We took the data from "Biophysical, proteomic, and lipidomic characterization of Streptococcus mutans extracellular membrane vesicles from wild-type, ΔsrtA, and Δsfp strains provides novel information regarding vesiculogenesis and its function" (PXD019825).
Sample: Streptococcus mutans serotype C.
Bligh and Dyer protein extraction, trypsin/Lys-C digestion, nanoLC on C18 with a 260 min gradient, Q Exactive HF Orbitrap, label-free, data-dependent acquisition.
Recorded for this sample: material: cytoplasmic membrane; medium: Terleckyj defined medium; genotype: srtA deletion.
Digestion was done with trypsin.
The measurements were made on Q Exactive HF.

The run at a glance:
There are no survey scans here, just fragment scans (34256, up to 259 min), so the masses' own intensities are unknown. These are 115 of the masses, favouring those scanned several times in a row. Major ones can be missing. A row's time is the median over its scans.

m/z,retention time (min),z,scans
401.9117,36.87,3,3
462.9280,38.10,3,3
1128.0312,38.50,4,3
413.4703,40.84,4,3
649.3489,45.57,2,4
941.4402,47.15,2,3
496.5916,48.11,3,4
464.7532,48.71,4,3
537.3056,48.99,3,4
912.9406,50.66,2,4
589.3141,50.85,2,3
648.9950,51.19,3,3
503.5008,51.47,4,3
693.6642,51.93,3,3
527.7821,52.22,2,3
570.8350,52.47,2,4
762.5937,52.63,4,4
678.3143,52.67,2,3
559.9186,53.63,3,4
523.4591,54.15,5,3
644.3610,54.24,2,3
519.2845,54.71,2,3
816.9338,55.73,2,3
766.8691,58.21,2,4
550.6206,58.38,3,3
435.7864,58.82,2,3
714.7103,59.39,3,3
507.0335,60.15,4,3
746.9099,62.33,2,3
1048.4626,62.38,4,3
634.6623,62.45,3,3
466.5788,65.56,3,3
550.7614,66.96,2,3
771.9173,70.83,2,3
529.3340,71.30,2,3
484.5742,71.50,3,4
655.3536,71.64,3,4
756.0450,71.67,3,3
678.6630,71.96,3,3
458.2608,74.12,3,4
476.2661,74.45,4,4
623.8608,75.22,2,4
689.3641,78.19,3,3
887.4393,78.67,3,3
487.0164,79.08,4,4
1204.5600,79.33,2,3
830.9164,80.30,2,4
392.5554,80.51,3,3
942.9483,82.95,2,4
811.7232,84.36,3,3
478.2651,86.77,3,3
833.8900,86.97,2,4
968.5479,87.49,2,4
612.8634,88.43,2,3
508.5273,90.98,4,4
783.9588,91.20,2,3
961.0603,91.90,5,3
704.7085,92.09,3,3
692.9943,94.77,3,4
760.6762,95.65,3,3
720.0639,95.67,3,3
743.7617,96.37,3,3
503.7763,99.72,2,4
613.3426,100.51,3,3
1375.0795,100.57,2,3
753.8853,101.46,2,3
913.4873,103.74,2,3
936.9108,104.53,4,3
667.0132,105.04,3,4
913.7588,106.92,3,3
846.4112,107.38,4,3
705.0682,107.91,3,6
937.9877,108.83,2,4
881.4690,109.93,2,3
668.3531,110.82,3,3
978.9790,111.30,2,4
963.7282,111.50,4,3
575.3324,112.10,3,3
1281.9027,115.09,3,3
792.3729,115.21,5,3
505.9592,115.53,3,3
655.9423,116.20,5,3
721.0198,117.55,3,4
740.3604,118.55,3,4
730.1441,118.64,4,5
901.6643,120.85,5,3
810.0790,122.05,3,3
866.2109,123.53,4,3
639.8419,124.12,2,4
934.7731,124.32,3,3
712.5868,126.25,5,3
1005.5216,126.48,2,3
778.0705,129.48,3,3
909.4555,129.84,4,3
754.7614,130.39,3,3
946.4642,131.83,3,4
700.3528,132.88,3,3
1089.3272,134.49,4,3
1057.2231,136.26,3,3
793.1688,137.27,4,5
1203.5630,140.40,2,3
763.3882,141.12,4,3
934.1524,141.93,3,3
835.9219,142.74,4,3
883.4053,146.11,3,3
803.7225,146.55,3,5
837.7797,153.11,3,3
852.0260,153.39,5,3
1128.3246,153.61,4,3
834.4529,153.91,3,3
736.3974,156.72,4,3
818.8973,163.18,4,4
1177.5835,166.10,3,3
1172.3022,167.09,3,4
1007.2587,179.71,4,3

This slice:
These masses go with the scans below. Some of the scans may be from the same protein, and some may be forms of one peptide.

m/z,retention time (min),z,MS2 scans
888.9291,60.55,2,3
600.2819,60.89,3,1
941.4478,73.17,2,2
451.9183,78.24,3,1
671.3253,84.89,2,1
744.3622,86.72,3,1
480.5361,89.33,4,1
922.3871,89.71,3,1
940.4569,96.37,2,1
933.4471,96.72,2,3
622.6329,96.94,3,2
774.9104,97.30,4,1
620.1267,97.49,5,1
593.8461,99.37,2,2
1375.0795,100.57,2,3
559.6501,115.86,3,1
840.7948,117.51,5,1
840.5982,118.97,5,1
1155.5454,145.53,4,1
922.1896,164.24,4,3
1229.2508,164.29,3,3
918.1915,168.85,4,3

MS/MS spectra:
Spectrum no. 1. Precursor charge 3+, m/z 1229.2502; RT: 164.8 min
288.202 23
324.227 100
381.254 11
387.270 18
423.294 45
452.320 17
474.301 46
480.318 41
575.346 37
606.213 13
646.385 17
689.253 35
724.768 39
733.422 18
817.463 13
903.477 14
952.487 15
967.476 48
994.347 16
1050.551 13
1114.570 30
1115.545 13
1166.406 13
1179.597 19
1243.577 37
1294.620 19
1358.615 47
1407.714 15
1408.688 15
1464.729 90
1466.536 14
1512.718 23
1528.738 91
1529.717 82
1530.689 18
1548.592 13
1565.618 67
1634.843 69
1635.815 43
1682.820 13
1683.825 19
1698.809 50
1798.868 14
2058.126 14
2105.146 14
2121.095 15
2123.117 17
Labelled peaks:
int. PLL	324.227
y14	1528.738
y14-CH4SO	1464.729
b15	1565.618
y16	1698.809
y9	967.476
y12	1358.615
y4	474.301
int. VPLL	423.294
int. PLLVG	480.318
y11	1243.577
y5	575.346
y10	1114.570
y2	288.202
y11-CH4SO	1179.597
y12-CH4SO	1294.620
y3	387.270
y7	733.422
y6	646.385
b9	994.347
y20	2121.095
b14	1466.536
b5	606.213
y10-CH4SO	1050.551
b11	1166.406
b15-NH3	1548.592
Peptide: WAGMC(+57.02)GEMAGDQTAVPLLVGIGLDEFSM(+15.99)SATSVLR, 99%

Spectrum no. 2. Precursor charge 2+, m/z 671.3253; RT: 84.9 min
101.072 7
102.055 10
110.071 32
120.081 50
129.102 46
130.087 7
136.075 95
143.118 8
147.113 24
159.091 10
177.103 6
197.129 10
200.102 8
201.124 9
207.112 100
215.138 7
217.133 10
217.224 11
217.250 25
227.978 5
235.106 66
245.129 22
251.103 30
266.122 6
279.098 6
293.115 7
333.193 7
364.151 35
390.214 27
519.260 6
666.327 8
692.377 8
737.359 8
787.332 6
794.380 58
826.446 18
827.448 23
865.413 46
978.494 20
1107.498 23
Labelled peaks:
a2	207.112
Y immonium	136.075
b2	235.106
y7	794.380
F immonium	120.081
y1-H2O	129.102
y8	865.413
b3	364.151
y3	390.214
y1	147.113
y9	978.494
E immonium	102.055
W immonium	159.091
y6	737.359
int. AGA	200.102
y5	666.327
y1-NH3	130.087
int. YE	293.115
y2	333.193
y4	519.260
Peptide: AYELAGAFEGWK, 99%

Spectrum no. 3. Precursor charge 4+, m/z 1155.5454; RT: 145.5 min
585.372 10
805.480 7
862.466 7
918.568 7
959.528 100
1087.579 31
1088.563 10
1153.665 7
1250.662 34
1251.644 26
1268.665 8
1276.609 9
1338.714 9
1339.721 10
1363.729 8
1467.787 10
Labelled peaks:
y8	959.528
y10	1250.662
y9	1087.579
y5	585.372
y11	1363.729
y7	862.466
Peptide: EVDFFSIGTNDLIQYTM(+15.99)AADRMN(+0.98)EQVSYLYQPYNPSILR, 15%; EVDFFSIGTN(+0.98)DLIQYTM(+15.99)AADRMNEQVSYLYQPYNPSILR, 15%; EVDFFSIGTNDLIQYTM(+15.99)AADRMNEQVSYLYQPYNPSILR picked at isotope +1, 5%; EVDFFSIGTNDLIQYTMAADRM(+15.99)NEQVSYLYQPYNPSILR picked at isotope +1, 5%

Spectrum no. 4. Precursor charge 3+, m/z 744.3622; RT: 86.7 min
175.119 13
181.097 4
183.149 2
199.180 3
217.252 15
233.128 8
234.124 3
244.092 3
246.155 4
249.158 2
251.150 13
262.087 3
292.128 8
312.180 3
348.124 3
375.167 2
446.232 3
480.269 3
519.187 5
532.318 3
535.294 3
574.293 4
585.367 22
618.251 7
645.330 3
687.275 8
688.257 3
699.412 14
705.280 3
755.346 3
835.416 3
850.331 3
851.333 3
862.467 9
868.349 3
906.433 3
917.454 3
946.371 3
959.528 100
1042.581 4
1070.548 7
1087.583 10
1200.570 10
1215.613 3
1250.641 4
Labelled peaks:
y8	959.528
y5	585.367
y6	699.412
y1	175.119
y9	1087.583
y7	862.467
int. YQ	292.128
b6-H2O	687.275
b5	618.251
y9-NH3	1070.548
b4	519.187
y10	1250.641
b7-NH3	851.333
b2	262.087
b7-H2O	850.331
b6	705.280
int. NE	244.092
b7	868.349
b6-NH3	688.257
y8^2+	480.269
y9-H2O^2+	535.294
int. PYN	375.167
Peptide: M(+15.99)NEQVSYLYQPYNPSILR, 99%

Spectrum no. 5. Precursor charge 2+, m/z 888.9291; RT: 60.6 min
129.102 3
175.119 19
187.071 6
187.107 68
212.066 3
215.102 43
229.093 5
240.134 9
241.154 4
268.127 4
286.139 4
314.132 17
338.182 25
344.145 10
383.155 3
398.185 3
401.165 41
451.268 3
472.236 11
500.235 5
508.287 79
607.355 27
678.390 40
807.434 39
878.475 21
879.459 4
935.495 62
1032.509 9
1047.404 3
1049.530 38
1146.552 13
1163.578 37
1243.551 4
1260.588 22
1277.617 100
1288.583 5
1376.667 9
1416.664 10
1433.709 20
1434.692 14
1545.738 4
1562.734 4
Labelled peaks:
y12	1277.617
y4	508.287
a2	187.107
y9	935.495
b2	215.102
b4	401.165
y6	678.390
y7	807.434
y10	1049.530
y11	1163.578
y5	607.355
y2	338.182
y12-NH3	1260.588
y8	878.475
y14	1433.709
y1	175.119
y11-NH3	1146.552
a5	472.236
b3	344.145
y10-NH3	1032.509
int. EG	187.071
int. NN	229.093
b5	500.235
int. VEG-H2O	268.127
int. VEG	286.139
y15-NH3	1545.738
b4-H2O	383.155
y3	451.268
Peptide: DVEGVNNNGAEAVGLYR, 99%

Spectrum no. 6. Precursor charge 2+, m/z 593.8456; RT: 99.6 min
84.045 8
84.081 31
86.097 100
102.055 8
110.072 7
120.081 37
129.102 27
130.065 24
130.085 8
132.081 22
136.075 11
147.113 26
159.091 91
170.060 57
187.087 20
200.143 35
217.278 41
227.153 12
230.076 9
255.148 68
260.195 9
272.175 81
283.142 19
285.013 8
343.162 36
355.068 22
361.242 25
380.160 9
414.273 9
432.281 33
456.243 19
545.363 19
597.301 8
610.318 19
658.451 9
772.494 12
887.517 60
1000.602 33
Labelled peaks:
L/I immonium	86.097
W immonium	159.091
a2	272.175
y8	887.517
int. LDN	343.162
y4	432.281
y9	1000.602
K-NH3 immonium	84.081
y1-H2O	129.102
y1	147.113
y3	361.242
int. LDNL	456.243
y5	545.363
y7	772.494
y2	260.195
int. DN	230.076
y4-H2O	414.273
y6	658.451
y1-NH3	130.085
Peptide: WLDNLIATIK, 99%

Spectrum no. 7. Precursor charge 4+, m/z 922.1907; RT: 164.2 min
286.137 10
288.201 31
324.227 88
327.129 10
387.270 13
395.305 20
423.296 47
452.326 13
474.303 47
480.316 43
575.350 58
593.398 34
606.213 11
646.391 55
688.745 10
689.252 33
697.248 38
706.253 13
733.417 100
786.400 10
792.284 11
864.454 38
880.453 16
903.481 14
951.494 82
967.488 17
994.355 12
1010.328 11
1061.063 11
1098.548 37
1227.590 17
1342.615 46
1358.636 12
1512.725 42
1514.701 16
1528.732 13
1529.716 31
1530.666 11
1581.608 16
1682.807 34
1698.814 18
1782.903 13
Same neutral mass as scan 1, at another charge. A modification may sit on another residue here, which would move the fragments between the two sites. Shared peaks include scan 1's b5, y2, y3, y4, y5, y6 and y7.
Labelled peaks:
y7	733.417
int. PLL	324.227
y9	951.494
y5	575.350
y6	646.391
y4	474.303
int. VPLL	423.296
y12	1342.615
int. PLLVG	480.316
y14	1512.725
y8	864.454
y10	1098.548
int. PLLVGI	593.398
y2	288.201
y11	1227.590
b15	1581.608
y3	387.270
b7	792.284
b5	606.213
int. GLD	286.137
Peptide: WAGMC(+57.02)GEM(+15.99)AGDQTAVPLLVGIGLDEFSMSATSVLR, 85%; WAGM(+15.99)C(+57.02)GEMAGDQTAVPLLVGIGLDEFSMSATSVLR, 5%
The fragments leave the site open.

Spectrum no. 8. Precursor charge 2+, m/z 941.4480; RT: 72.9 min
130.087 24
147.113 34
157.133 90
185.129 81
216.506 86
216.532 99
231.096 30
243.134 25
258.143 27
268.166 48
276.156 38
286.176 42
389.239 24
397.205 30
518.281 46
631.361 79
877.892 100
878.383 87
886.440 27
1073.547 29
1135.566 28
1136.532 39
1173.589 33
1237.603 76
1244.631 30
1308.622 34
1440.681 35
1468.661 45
Labelled peaks:
a2	157.133
b2	185.129
y5	631.361
b3-H2O	268.166
y4	518.281
b3	286.176
y2	276.156
y1	147.113
int. TE	231.096
b4-H2O	397.205
y9	1135.566
y2-H2O	258.143
int. LE	243.134
y1-NH3	130.087
y3	389.239
Peptide: ALTEC(+57.02)ATM(+15.99)EEVLELEK, 99%

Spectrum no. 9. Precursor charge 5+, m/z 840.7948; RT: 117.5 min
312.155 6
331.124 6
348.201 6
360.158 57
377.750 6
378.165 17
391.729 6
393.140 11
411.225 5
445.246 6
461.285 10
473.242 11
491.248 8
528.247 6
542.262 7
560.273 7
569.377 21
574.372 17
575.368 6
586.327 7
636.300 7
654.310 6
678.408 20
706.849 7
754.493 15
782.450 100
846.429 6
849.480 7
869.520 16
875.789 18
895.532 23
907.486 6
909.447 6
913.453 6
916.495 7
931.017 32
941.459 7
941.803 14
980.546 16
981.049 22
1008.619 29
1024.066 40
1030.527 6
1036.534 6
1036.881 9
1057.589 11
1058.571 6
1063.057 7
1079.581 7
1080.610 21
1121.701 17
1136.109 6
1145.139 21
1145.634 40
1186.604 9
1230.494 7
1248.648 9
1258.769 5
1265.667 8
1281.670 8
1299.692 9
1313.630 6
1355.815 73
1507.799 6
Labelled peaks:
b3-H2O	360.158
y18^2+	981.049
y5	569.377
b3	378.165
y8	869.520
y7	754.493
y25^3+	941.803
y10	1057.589
b4-H2O	473.242
y12	1299.692
y11	1186.604
y22^2+	1248.648
b4	491.248
y17^2+	916.495
b5-H2O	636.300
b10	1230.494
y17-H2O^2+	907.486
b5	654.310
int. DSQ	331.124
y24^3+	909.447
y7^2+	377.750
Peptide: TEFLYMDSQDFPTEDEQYEAYKAVLEGMN(+0.98)GKPVVVR, 90%

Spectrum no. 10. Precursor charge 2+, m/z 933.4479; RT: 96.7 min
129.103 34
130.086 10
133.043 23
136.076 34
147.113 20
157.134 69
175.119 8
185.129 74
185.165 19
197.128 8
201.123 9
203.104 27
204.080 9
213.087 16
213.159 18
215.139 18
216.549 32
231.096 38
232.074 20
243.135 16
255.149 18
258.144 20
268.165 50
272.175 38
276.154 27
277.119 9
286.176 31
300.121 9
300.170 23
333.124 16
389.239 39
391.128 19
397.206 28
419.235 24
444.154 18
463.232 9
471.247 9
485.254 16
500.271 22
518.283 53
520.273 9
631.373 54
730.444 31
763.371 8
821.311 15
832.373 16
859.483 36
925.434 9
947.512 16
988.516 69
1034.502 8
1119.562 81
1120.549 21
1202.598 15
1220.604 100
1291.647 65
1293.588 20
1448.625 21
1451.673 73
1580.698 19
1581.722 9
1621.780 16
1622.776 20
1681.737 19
Relative to scan 8, the neutral mass is about 16.00 Da lighter. Shared peaks include that scan's b2, b3, y1, y2, y3, y4 and y5. Moved by the same mass: scan 8's y9 to 1119.562.
Labelled peaks:
y10	1220.604
y9	1119.562
b2	185.129
y12	1451.673
a2	157.134
y8	988.516
y11	1291.647
y5	631.373
y4	518.283
b3-H2O	268.165
y3	389.239
int. TE	231.096
y7	859.483
y1-H2O	129.103
b3	286.176
y6	730.444
b4-H2O	397.206
int. TE-CO	203.104
y2	276.154
C(cam) immonium	133.043
y4-H2O	500.271
int. C(+57.02)A	232.074
y2-H2O	258.144
y1	147.113
int. VL-CO	185.165
int. TEC(+57.02)	391.128
y14	1681.737
y13	1580.698
int. VL	213.159
int. LT	215.139
int. LE	243.135
int. TE-H2O	213.087
int. C(+57.02)AT	333.124
y14-H2O^2+	832.373
y10-H2O	1202.598
y1-NH3	130.086
int. C(+57.02)A-CO	204.080
int. EEVL	471.247
int. LT-H2O	197.128
Peptide: ALTEC(+57.02)ATMEEVLELEK, 99%

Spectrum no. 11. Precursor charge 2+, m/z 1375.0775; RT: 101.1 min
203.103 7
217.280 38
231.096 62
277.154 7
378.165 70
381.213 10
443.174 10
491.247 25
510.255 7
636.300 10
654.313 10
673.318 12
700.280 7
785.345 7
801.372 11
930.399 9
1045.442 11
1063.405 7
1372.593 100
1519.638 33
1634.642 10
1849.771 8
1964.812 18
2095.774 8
Against scan 9, this peptide measures about 1450.80 Da lighter. The peaks in common include that scan's b3, b4 and b5.
Labelled peaks:
y11	1372.593
b3	378.165
b2	231.096
y12	1519.638
b4	491.247
y16	1964.812
y5	673.318
y6	801.372
y8	1045.442
y3	381.213
int. PTED	443.174
b5	654.313
b5-H2O	636.300
y15	1849.771
b6	785.345
y4	510.255
int. PTEDEQ	700.280
int. LY	277.154
a2	203.103
Peptide: TEFLYMDSQDFPTEDEQYEAYK, 99%

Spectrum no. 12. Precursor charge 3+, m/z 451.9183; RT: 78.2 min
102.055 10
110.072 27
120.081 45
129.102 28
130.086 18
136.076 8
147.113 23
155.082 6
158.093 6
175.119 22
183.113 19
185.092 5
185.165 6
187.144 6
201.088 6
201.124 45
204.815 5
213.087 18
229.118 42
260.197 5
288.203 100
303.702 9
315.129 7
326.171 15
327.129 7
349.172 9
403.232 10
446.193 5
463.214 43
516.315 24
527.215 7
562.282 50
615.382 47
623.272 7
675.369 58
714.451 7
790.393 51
Labelled peaks:
y2	288.203
y5	615.382
y4	516.315
y1	175.119
int. PDI	326.171
y3	403.232
E immonium	102.055
b5	527.215
b3	315.129
y6	714.451
int. NPD	327.129
b6-NH3	623.272
b2	201.088
y1-NH3	158.093
Peptide: AENPDIVVLDIR, 99%

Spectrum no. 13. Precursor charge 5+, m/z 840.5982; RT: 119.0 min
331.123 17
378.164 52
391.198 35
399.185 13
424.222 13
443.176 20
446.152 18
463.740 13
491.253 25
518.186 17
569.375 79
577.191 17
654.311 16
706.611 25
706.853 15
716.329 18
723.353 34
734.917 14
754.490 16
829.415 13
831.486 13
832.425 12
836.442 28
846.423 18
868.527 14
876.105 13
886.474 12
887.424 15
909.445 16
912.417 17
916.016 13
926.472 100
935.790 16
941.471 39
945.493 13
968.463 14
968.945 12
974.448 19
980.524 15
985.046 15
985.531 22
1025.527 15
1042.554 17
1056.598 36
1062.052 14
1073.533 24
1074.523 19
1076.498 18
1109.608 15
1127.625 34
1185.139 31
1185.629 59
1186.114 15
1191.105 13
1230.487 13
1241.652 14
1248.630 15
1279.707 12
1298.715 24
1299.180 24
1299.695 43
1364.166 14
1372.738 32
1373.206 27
Against scan 9, this peptide measures about 0.98 Da lighter. Shared peaks include that scan's b3, b4, b5, b10, y5 and y7. Moved by the same mass, divided by the ion's charge: that scan's y8 to 868.527, y10 to 1056.598, y11 to 1185.629, y12 to 1298.715, y17^2+ to 916.016.
Labelled peaks:
y5	569.375
y11	1185.629
b3	378.164
y25^3+	941.471
y10	1056.598
b4	491.253
y12	1298.715
int. PTED	443.176
int. DSQD	446.152
int. DSQ	331.123
b5	654.311
y7	754.490
y18^2+	980.524
y19^2+	1062.052
y8	868.527
y14^2+	734.917
y17^2+	916.016
int. FLY	424.222
b10	1230.487
y22^3+	832.425
Peptide: TEFLYMDSQDFPTEDEQYEAYKAVLEGMNGKPVVVR, 90%

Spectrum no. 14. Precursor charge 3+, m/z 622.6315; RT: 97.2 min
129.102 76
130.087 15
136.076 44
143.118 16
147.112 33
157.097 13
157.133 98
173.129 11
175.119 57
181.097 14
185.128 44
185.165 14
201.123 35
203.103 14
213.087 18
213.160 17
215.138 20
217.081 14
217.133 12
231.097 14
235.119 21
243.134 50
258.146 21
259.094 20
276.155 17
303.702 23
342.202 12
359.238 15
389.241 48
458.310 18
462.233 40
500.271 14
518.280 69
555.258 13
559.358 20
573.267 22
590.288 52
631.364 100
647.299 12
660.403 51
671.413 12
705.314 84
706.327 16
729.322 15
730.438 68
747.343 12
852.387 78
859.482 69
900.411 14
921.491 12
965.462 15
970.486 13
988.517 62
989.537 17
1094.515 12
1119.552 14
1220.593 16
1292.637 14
Same neutral mass as scan 10, at another charge and at about the same time. Recurring here: scan 10's y3, y4, y5, y6, y7, y8, y9 and y10.
Labelled peaks:
y5	631.364
a2	157.133
y1-H2O	129.102
y7	859.482
y4	518.280
y6	730.438
y8	988.517
int. LE	243.134
y3	389.241
b2	185.128
y1	147.112
y2-H2O	258.146
int. EE	259.094
int. LT	215.138
int. TE-H2O	213.087
y2	276.155
int. VL	213.160
y10	1220.593
b7-H2O	729.322
y1-NH3	130.087
int. TE-CO	203.103
int. VL-CO	185.165
y4-H2O	500.271
int. TE	231.097
y9	1119.552
int. EVL	342.202
b7	747.343
Peptide: ALTEC(+57.02)ATMEEVLELEK, 99%

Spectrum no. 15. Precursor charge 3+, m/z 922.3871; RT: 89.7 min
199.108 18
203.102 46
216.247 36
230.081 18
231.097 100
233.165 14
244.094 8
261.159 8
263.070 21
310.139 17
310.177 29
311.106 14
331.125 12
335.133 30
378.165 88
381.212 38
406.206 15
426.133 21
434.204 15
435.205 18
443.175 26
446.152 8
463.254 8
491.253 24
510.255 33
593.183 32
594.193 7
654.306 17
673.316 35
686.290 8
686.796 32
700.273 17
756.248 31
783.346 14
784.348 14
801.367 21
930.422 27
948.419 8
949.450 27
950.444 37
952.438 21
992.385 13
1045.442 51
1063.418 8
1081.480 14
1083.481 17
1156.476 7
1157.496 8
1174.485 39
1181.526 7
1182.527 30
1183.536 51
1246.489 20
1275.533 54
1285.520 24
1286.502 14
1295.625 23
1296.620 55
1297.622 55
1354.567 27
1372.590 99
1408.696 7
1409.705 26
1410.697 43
Compared with scan 11, this peptide measures about 16.00 Da heavier. Recurring here: scan 11's b4, b5, y3, y4, y5, y6, y8 and y11.
Labelled peaks:
b2	231.097
y11	1372.590
b3	378.165
y10	1275.533
y8	1045.442
a2	203.102
y9	1174.485
y3	381.212
y5	673.316
y4	510.255
y11^2+	686.796
y2	310.177
y7	930.422
y11-H2O	1354.567
int. PTED	443.175
b4	491.253
int. YM(+15.99)D	426.133
int. M(+15.99)D	263.070
y6	801.367
b10	1246.489
int. PT	199.108
b5	654.306
int. PTEDEQ	700.273
y6-NH3	784.348
int. YM(+15.99)	311.106
int. FL-CO	233.165
b6-H2O	783.346
int. DSQ	331.125
int. QD	244.094
a4	463.254
int. DSQD	446.152
int. FL	261.159
y9-H2O	1156.476
Peptide: TEFLYM(+15.99)DSQDFPTEDEQYEAYK, 99%

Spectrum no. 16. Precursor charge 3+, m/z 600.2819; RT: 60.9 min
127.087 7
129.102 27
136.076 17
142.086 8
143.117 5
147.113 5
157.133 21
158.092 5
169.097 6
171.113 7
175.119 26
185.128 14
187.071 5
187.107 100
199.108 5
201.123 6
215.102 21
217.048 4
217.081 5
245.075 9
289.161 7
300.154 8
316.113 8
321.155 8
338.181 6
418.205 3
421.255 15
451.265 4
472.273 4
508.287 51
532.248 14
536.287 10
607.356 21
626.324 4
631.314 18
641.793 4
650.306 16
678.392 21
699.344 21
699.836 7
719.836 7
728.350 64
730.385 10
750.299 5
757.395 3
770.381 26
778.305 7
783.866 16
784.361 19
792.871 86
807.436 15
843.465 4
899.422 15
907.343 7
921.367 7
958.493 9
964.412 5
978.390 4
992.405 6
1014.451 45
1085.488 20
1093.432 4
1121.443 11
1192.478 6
Labelled peaks: nothing assigned
Peptide: no confident match

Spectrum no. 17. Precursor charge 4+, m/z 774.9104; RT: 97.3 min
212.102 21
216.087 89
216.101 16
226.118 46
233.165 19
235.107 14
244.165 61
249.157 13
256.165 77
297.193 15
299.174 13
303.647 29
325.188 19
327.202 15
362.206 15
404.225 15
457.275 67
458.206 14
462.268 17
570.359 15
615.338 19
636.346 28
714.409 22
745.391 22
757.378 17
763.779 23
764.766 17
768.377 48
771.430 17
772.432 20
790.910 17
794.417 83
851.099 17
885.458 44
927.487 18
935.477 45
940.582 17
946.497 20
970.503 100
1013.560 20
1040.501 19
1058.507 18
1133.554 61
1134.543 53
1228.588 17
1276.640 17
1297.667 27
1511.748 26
Labelled peaks:
int. LAA	256.165
y2	244.165
y22-NH3^2+	1134.543
y17^2+	885.458
y12	1297.667
y10	1013.560
b8	927.487
y8	771.430
y15-NH3^2+	790.910
y3-H2O	327.202
b4	458.206
y5-H2O^2+	249.157
Peptide: AEWALLKDAETVTADGKHFELAANIGTPK, 90%

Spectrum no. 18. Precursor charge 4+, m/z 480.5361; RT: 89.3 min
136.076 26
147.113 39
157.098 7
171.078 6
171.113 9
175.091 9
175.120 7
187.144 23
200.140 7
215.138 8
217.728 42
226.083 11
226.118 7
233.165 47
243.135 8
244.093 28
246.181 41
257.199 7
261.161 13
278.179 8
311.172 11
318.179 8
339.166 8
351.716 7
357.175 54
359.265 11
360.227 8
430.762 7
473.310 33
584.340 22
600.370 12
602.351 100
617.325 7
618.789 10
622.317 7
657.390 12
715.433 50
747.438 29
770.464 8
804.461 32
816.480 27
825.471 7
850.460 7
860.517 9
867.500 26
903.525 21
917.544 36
Labelled peaks:
y5	602.351
int. LEN	357.175
y6	715.433
int. LF-CO	233.165
y2	246.181
y1	147.113
b8	917.544
y4	473.310
b6	747.438
int. EN	244.093
y7	816.480
int. TL-CO	187.144
y5-H2O	584.340
y8	903.525
int. LF	261.161
b5	600.370
y3	359.265
int. EN-H2O	226.083
b3-NH3^2+	171.113
b7	860.517
int. FIG	318.179
int. LEN-H2O	339.166
int. TL	215.138
int. EL	243.135
int. GV	157.098
b2	257.199
b7^2+	430.762
Peptide: KKTELFIGVSTLENLVK, 99%

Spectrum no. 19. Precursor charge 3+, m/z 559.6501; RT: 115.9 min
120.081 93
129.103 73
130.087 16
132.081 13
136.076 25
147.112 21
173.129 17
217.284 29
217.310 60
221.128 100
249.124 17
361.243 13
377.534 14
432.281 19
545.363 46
Compared with scan 6, this peptide measures about 490.25 Da heavier. Recurring here: scan 6's y1, y3, y4 and y5.
Labelled peaks:
a2	221.128
F immonium	120.081
y1-H2O	129.103
y5	545.363
y1	147.112
y4	432.281
b2	249.124
y1-NH3	130.087
y3	361.243
Peptide: TFNKWLDNLIATIK, 90%

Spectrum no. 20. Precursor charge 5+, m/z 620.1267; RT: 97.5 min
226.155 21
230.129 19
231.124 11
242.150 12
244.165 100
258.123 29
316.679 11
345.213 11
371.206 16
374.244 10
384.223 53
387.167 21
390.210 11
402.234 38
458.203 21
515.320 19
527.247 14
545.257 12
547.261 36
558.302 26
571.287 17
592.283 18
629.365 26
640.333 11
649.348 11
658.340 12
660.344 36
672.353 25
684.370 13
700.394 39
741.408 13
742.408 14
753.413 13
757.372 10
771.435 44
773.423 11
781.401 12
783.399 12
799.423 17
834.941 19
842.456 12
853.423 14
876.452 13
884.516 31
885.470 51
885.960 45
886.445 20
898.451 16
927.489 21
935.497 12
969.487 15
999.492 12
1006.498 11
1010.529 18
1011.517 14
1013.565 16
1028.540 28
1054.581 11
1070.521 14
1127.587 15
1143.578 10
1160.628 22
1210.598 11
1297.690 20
The same neutral mass as scan 17, at another charge and at about the same time. The peaks in common include scan 17's b4, b8, y2, y8, y10, y12 and y17^2+.
Labelled peaks:
y2	244.165
y4-H2O	384.223
y17^2+	885.470
y8	771.435
y7	700.394
y4	402.234
y9	884.516
int. WA	258.123
y6	629.365
y11	1160.628
y2-H2O	226.155
b3	387.167
b4	458.203
b8	927.489
y12	1297.690
y16^2+	834.941
int. WA-CO	230.129
y5	515.320
b5	571.287
y15^2+	799.423
y10	1013.565
int. WAL	371.206
b10	1127.587
b6	684.370
y17-H2O^2+	876.452
y12^2+	649.348
y3	345.213
b11-H2O	1210.598
Peptide: AEWALLKDAETVTADGKHFELAANIGTPK, 99%

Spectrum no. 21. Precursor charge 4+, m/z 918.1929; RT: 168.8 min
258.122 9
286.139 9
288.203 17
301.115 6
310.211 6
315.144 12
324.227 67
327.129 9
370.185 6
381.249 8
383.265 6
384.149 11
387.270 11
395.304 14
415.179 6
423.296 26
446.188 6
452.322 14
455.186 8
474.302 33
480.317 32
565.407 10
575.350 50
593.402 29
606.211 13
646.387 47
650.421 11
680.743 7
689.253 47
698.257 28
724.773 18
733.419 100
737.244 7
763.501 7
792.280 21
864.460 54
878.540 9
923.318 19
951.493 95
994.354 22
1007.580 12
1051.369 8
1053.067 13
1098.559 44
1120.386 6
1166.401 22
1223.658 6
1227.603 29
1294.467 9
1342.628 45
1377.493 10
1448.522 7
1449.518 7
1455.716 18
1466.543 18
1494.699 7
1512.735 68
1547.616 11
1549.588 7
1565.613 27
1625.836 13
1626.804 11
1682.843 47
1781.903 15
Compared with scan 1, this peptide measures about 15.99 Da lighter. Recurring here: scan 1's b14, b15, y2, y3, y4, y5, y6 and y7. Shifted by that mass: that scan's y9 to 951.493, y10 to 1098.559, y11 to 1227.603, y12 to 1342.628, y14 to 1512.735.
Labelled peaks:
y7	733.419
y9	951.493
y14	1512.735
int. PLL	324.227
y8	864.460
y5	575.350
y6	646.387
y16	1682.843
y12	1342.628
y10	1098.559
y4	474.302
int. PLLVG	480.317
y11	1227.603
int. PLLVGI	593.402
b15	1565.613
int. VPLL	423.296
b11	1166.401
b9	994.354
b7	792.280
b8	923.318
b14	1466.543
y13	1455.716
y2	288.203
y17	1781.903
b5	606.211
y20^2+	1053.067
y15	1625.836
b3	315.144
y3	387.270
b15-H2O	1547.616
b13-H2O	1377.493
int. GLD	286.139
b2	258.122
b12	1294.467
b10	1051.369
int. AVPL	381.249
b14-NH3	1449.518
b14-H2O	1448.522
b4	446.188
int. VPL	310.211
int. GDQ	301.115
int. GLDE	415.179
int. LLVG	383.265
Peptide: WAGMC(+57.02)GEMAGDQTAVPLLVGIGLDEFSMSATSVLR, 99%

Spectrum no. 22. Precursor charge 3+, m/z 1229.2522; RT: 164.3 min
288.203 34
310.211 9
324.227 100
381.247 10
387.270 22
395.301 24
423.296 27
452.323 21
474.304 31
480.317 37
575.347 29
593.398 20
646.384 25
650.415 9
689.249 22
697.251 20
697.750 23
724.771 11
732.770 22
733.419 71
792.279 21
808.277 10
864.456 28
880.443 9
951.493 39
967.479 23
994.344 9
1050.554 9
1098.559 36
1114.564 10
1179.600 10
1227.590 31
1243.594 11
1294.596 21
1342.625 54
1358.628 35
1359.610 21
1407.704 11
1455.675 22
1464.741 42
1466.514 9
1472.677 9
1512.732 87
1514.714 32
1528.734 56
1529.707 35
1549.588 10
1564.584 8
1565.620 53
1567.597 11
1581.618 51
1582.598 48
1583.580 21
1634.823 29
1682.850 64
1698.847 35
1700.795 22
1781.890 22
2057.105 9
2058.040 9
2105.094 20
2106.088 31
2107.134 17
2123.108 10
Same neutral mass as scan 7, at another charge and at about the same time. Recurring here: scan 7's y6, y7, y8, y9, y10, y11, y12 and y14.
Labelled peaks:
int. PLL	324.227
y14	1512.732
y7	733.419
y16	1682.850
y12	1342.625
b15	1581.618
y9	951.493
int. PLLVG	480.317
y10	1098.559
y2	288.203
y4	474.304
y11	1227.590
y20 isotope	2106.088
y5	575.347
y8	864.456
int. VPLL	423.296
y6	646.384
y3	387.270
y17	1781.890
b7	792.279
int. PLLVGI	593.398
y20	2105.094
int. AVPL	381.247
int. VPL	310.211
b15-NH3	1564.584
Peptide: WAGMC(+57.02)GEM(+15.99)AGDQTAVPLLVGIGLDEFSMSATSVLR, 60%; WAGM(+15.99)C(+57.02)GEMAGDQTAVPLLVGIGLDEFSMSATSVLR, 25%
The fragments leave the site open.

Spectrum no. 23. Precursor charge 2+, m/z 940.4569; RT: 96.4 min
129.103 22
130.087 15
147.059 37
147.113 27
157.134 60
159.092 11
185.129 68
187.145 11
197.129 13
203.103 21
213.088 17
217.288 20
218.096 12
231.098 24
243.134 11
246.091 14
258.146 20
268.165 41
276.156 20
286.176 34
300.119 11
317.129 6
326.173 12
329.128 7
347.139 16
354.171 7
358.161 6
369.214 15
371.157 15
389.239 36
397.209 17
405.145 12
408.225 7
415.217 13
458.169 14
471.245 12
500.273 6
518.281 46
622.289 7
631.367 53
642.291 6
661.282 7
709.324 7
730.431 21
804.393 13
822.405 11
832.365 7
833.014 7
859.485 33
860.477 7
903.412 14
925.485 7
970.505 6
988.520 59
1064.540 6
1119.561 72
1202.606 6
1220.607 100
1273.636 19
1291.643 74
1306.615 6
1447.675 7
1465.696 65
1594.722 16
Compared with scan 10, the neutral mass is about 14.02 Da heavier. Recurring here: that scan's y4, y5, y6, y7, y8, y9, y10 and y11. Shifted by that mass: scan 10's y12 to 1465.696, y13 to 1594.722.
Labelled peaks:
y10	1220.607
y11	1291.643
y9	1119.561
b2	185.129
y12	1465.696
a2	157.134
y8	988.520
y5	631.367
y4	518.281
b3-H2O	268.165
y3	389.239
b3	286.176
y7	859.485
y1	147.113
int. TE	231.098
y1-H2O	129.103
y6	730.431
int. TE-CO	203.103
y2	276.156
y2-H2O	258.146
y11-H2O	1273.636
b4-H2O	397.209
int. TE-H2O	213.088
int. C(+71.04)AT	347.139
y13	1594.722
y1-NH3	130.087
int. C(+71.04)A	246.091
b4	415.217
int. C(+71.04)A-CO	218.096
int. EEVL	471.245
int. TEC(+71.04)	405.145
int. LE	243.134
y12-H2O	1447.675
int. C(+71.04)AT-H2O	329.128
y4-H2O	500.273
y8-H2O	970.505
b6-H2O	642.291
y10-H2O	1202.606
int. EEV	358.161
Peptide: ALTEC(+71.04)ATMEEVLELEK, 90%

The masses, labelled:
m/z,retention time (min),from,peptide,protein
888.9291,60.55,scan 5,DVEGVNNNGAEAVGLYR,ptsI
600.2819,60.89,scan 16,unknown,-
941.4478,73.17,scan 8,ALTEC(+57.02)ATM(+15.99)EEVLELEK,ptsI
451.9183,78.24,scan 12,AENPDIVVLDIR,Rhodanese-like domain-containing protein (A0AAX1K1X8)
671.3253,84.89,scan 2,AYELAGAFEGWK,Rhodanese-like domain-containing protein (A0AAX1K1X8)
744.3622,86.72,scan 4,M(+15.99)NEQVSYLYQPYNPSILR,ptsI
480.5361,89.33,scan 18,KKTELFIGVSTLENLVK,DegV family protein (A0AAX1JZH6)
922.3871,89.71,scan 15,TEFLYM(+15.99)DSQDFPTEDEQYEAYK,ptsI
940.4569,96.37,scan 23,ALTEC(+71.04)ATMEEVLELEK,ptsI
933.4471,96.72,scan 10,ALTEC(+57.02)ATMEEVLELEK,ptsI
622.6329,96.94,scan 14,ALTEC(+57.02)ATMEEVLELEK,ptsI
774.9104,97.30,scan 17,AEWALLKDAETVTADGKHFELAANIGTPK,ptsI
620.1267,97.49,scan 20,AEWALLKDAETVTADGKHFELAANIGTPK,ptsI
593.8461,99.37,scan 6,WLDNLIATIK,DegV family protein (A0AAX1JZH6)
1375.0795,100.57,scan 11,TEFLYMDSQDFPTEDEQYEAYK,ptsI
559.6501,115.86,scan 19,TFNKWLDNLIATIK,DegV family protein (A0AAX1JZH6)
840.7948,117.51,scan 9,TEFLYMDSQDFPTEDEQYEAYKAVLEGMN(+0.98)GKPVVVR,ptsI
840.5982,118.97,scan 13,TEFLYMDSQDFPTEDEQYEAYKAVLEGMNGKPVVVR,ptsI
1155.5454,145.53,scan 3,EVDFFSIGTNDLIQYTM(+15.99)AADRMN(+0.98)EQVSYLYQPYNPSILR (only a guess),"ptsI, if the peptide is right"
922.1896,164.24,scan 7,WAGMC(+57.02)GEM(+15.99)AGDQTAVPLLVGIGLDEFSMSATSVLR (site uncertain),ptsI
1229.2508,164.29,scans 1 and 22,WAGMC(+57.02)GEMAGDQTAVPLLVGIGLDEFSM(+15.99)SATSVLR,ptsI
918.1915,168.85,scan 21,WAGMC(+57.02)GEMAGDQTAVPLLVGIGLDEFSMSATSVLR,ptsI

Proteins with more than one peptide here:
- Scans 1, 4, 5, 7, 8, 9, 10, 11, 13, 14, 15, 17, 20, 21, 22 and 23: 7 peptides of Phosphoenolpyruvate-protein phosphotransferase (ptsI, P45595). These scans cover residues 253-334, 470-487, 502-536 and 556-571 of its 577 residues. Scan 3 may belong here too.
- Scans 2 and 12: 2 peptides of Rhodanese-like domain-containing protein (IGS65_008800, A0AAX1K1X8). These scans cover residues 26-37 and 98-109 of its 118 residues.
- Scans 6, 18 and 19: 3 peptides of DegV family protein (IGS65_005035, A0AAX1JZH6). These scans cover residues 153-169 and 208-221 of its 279 residues.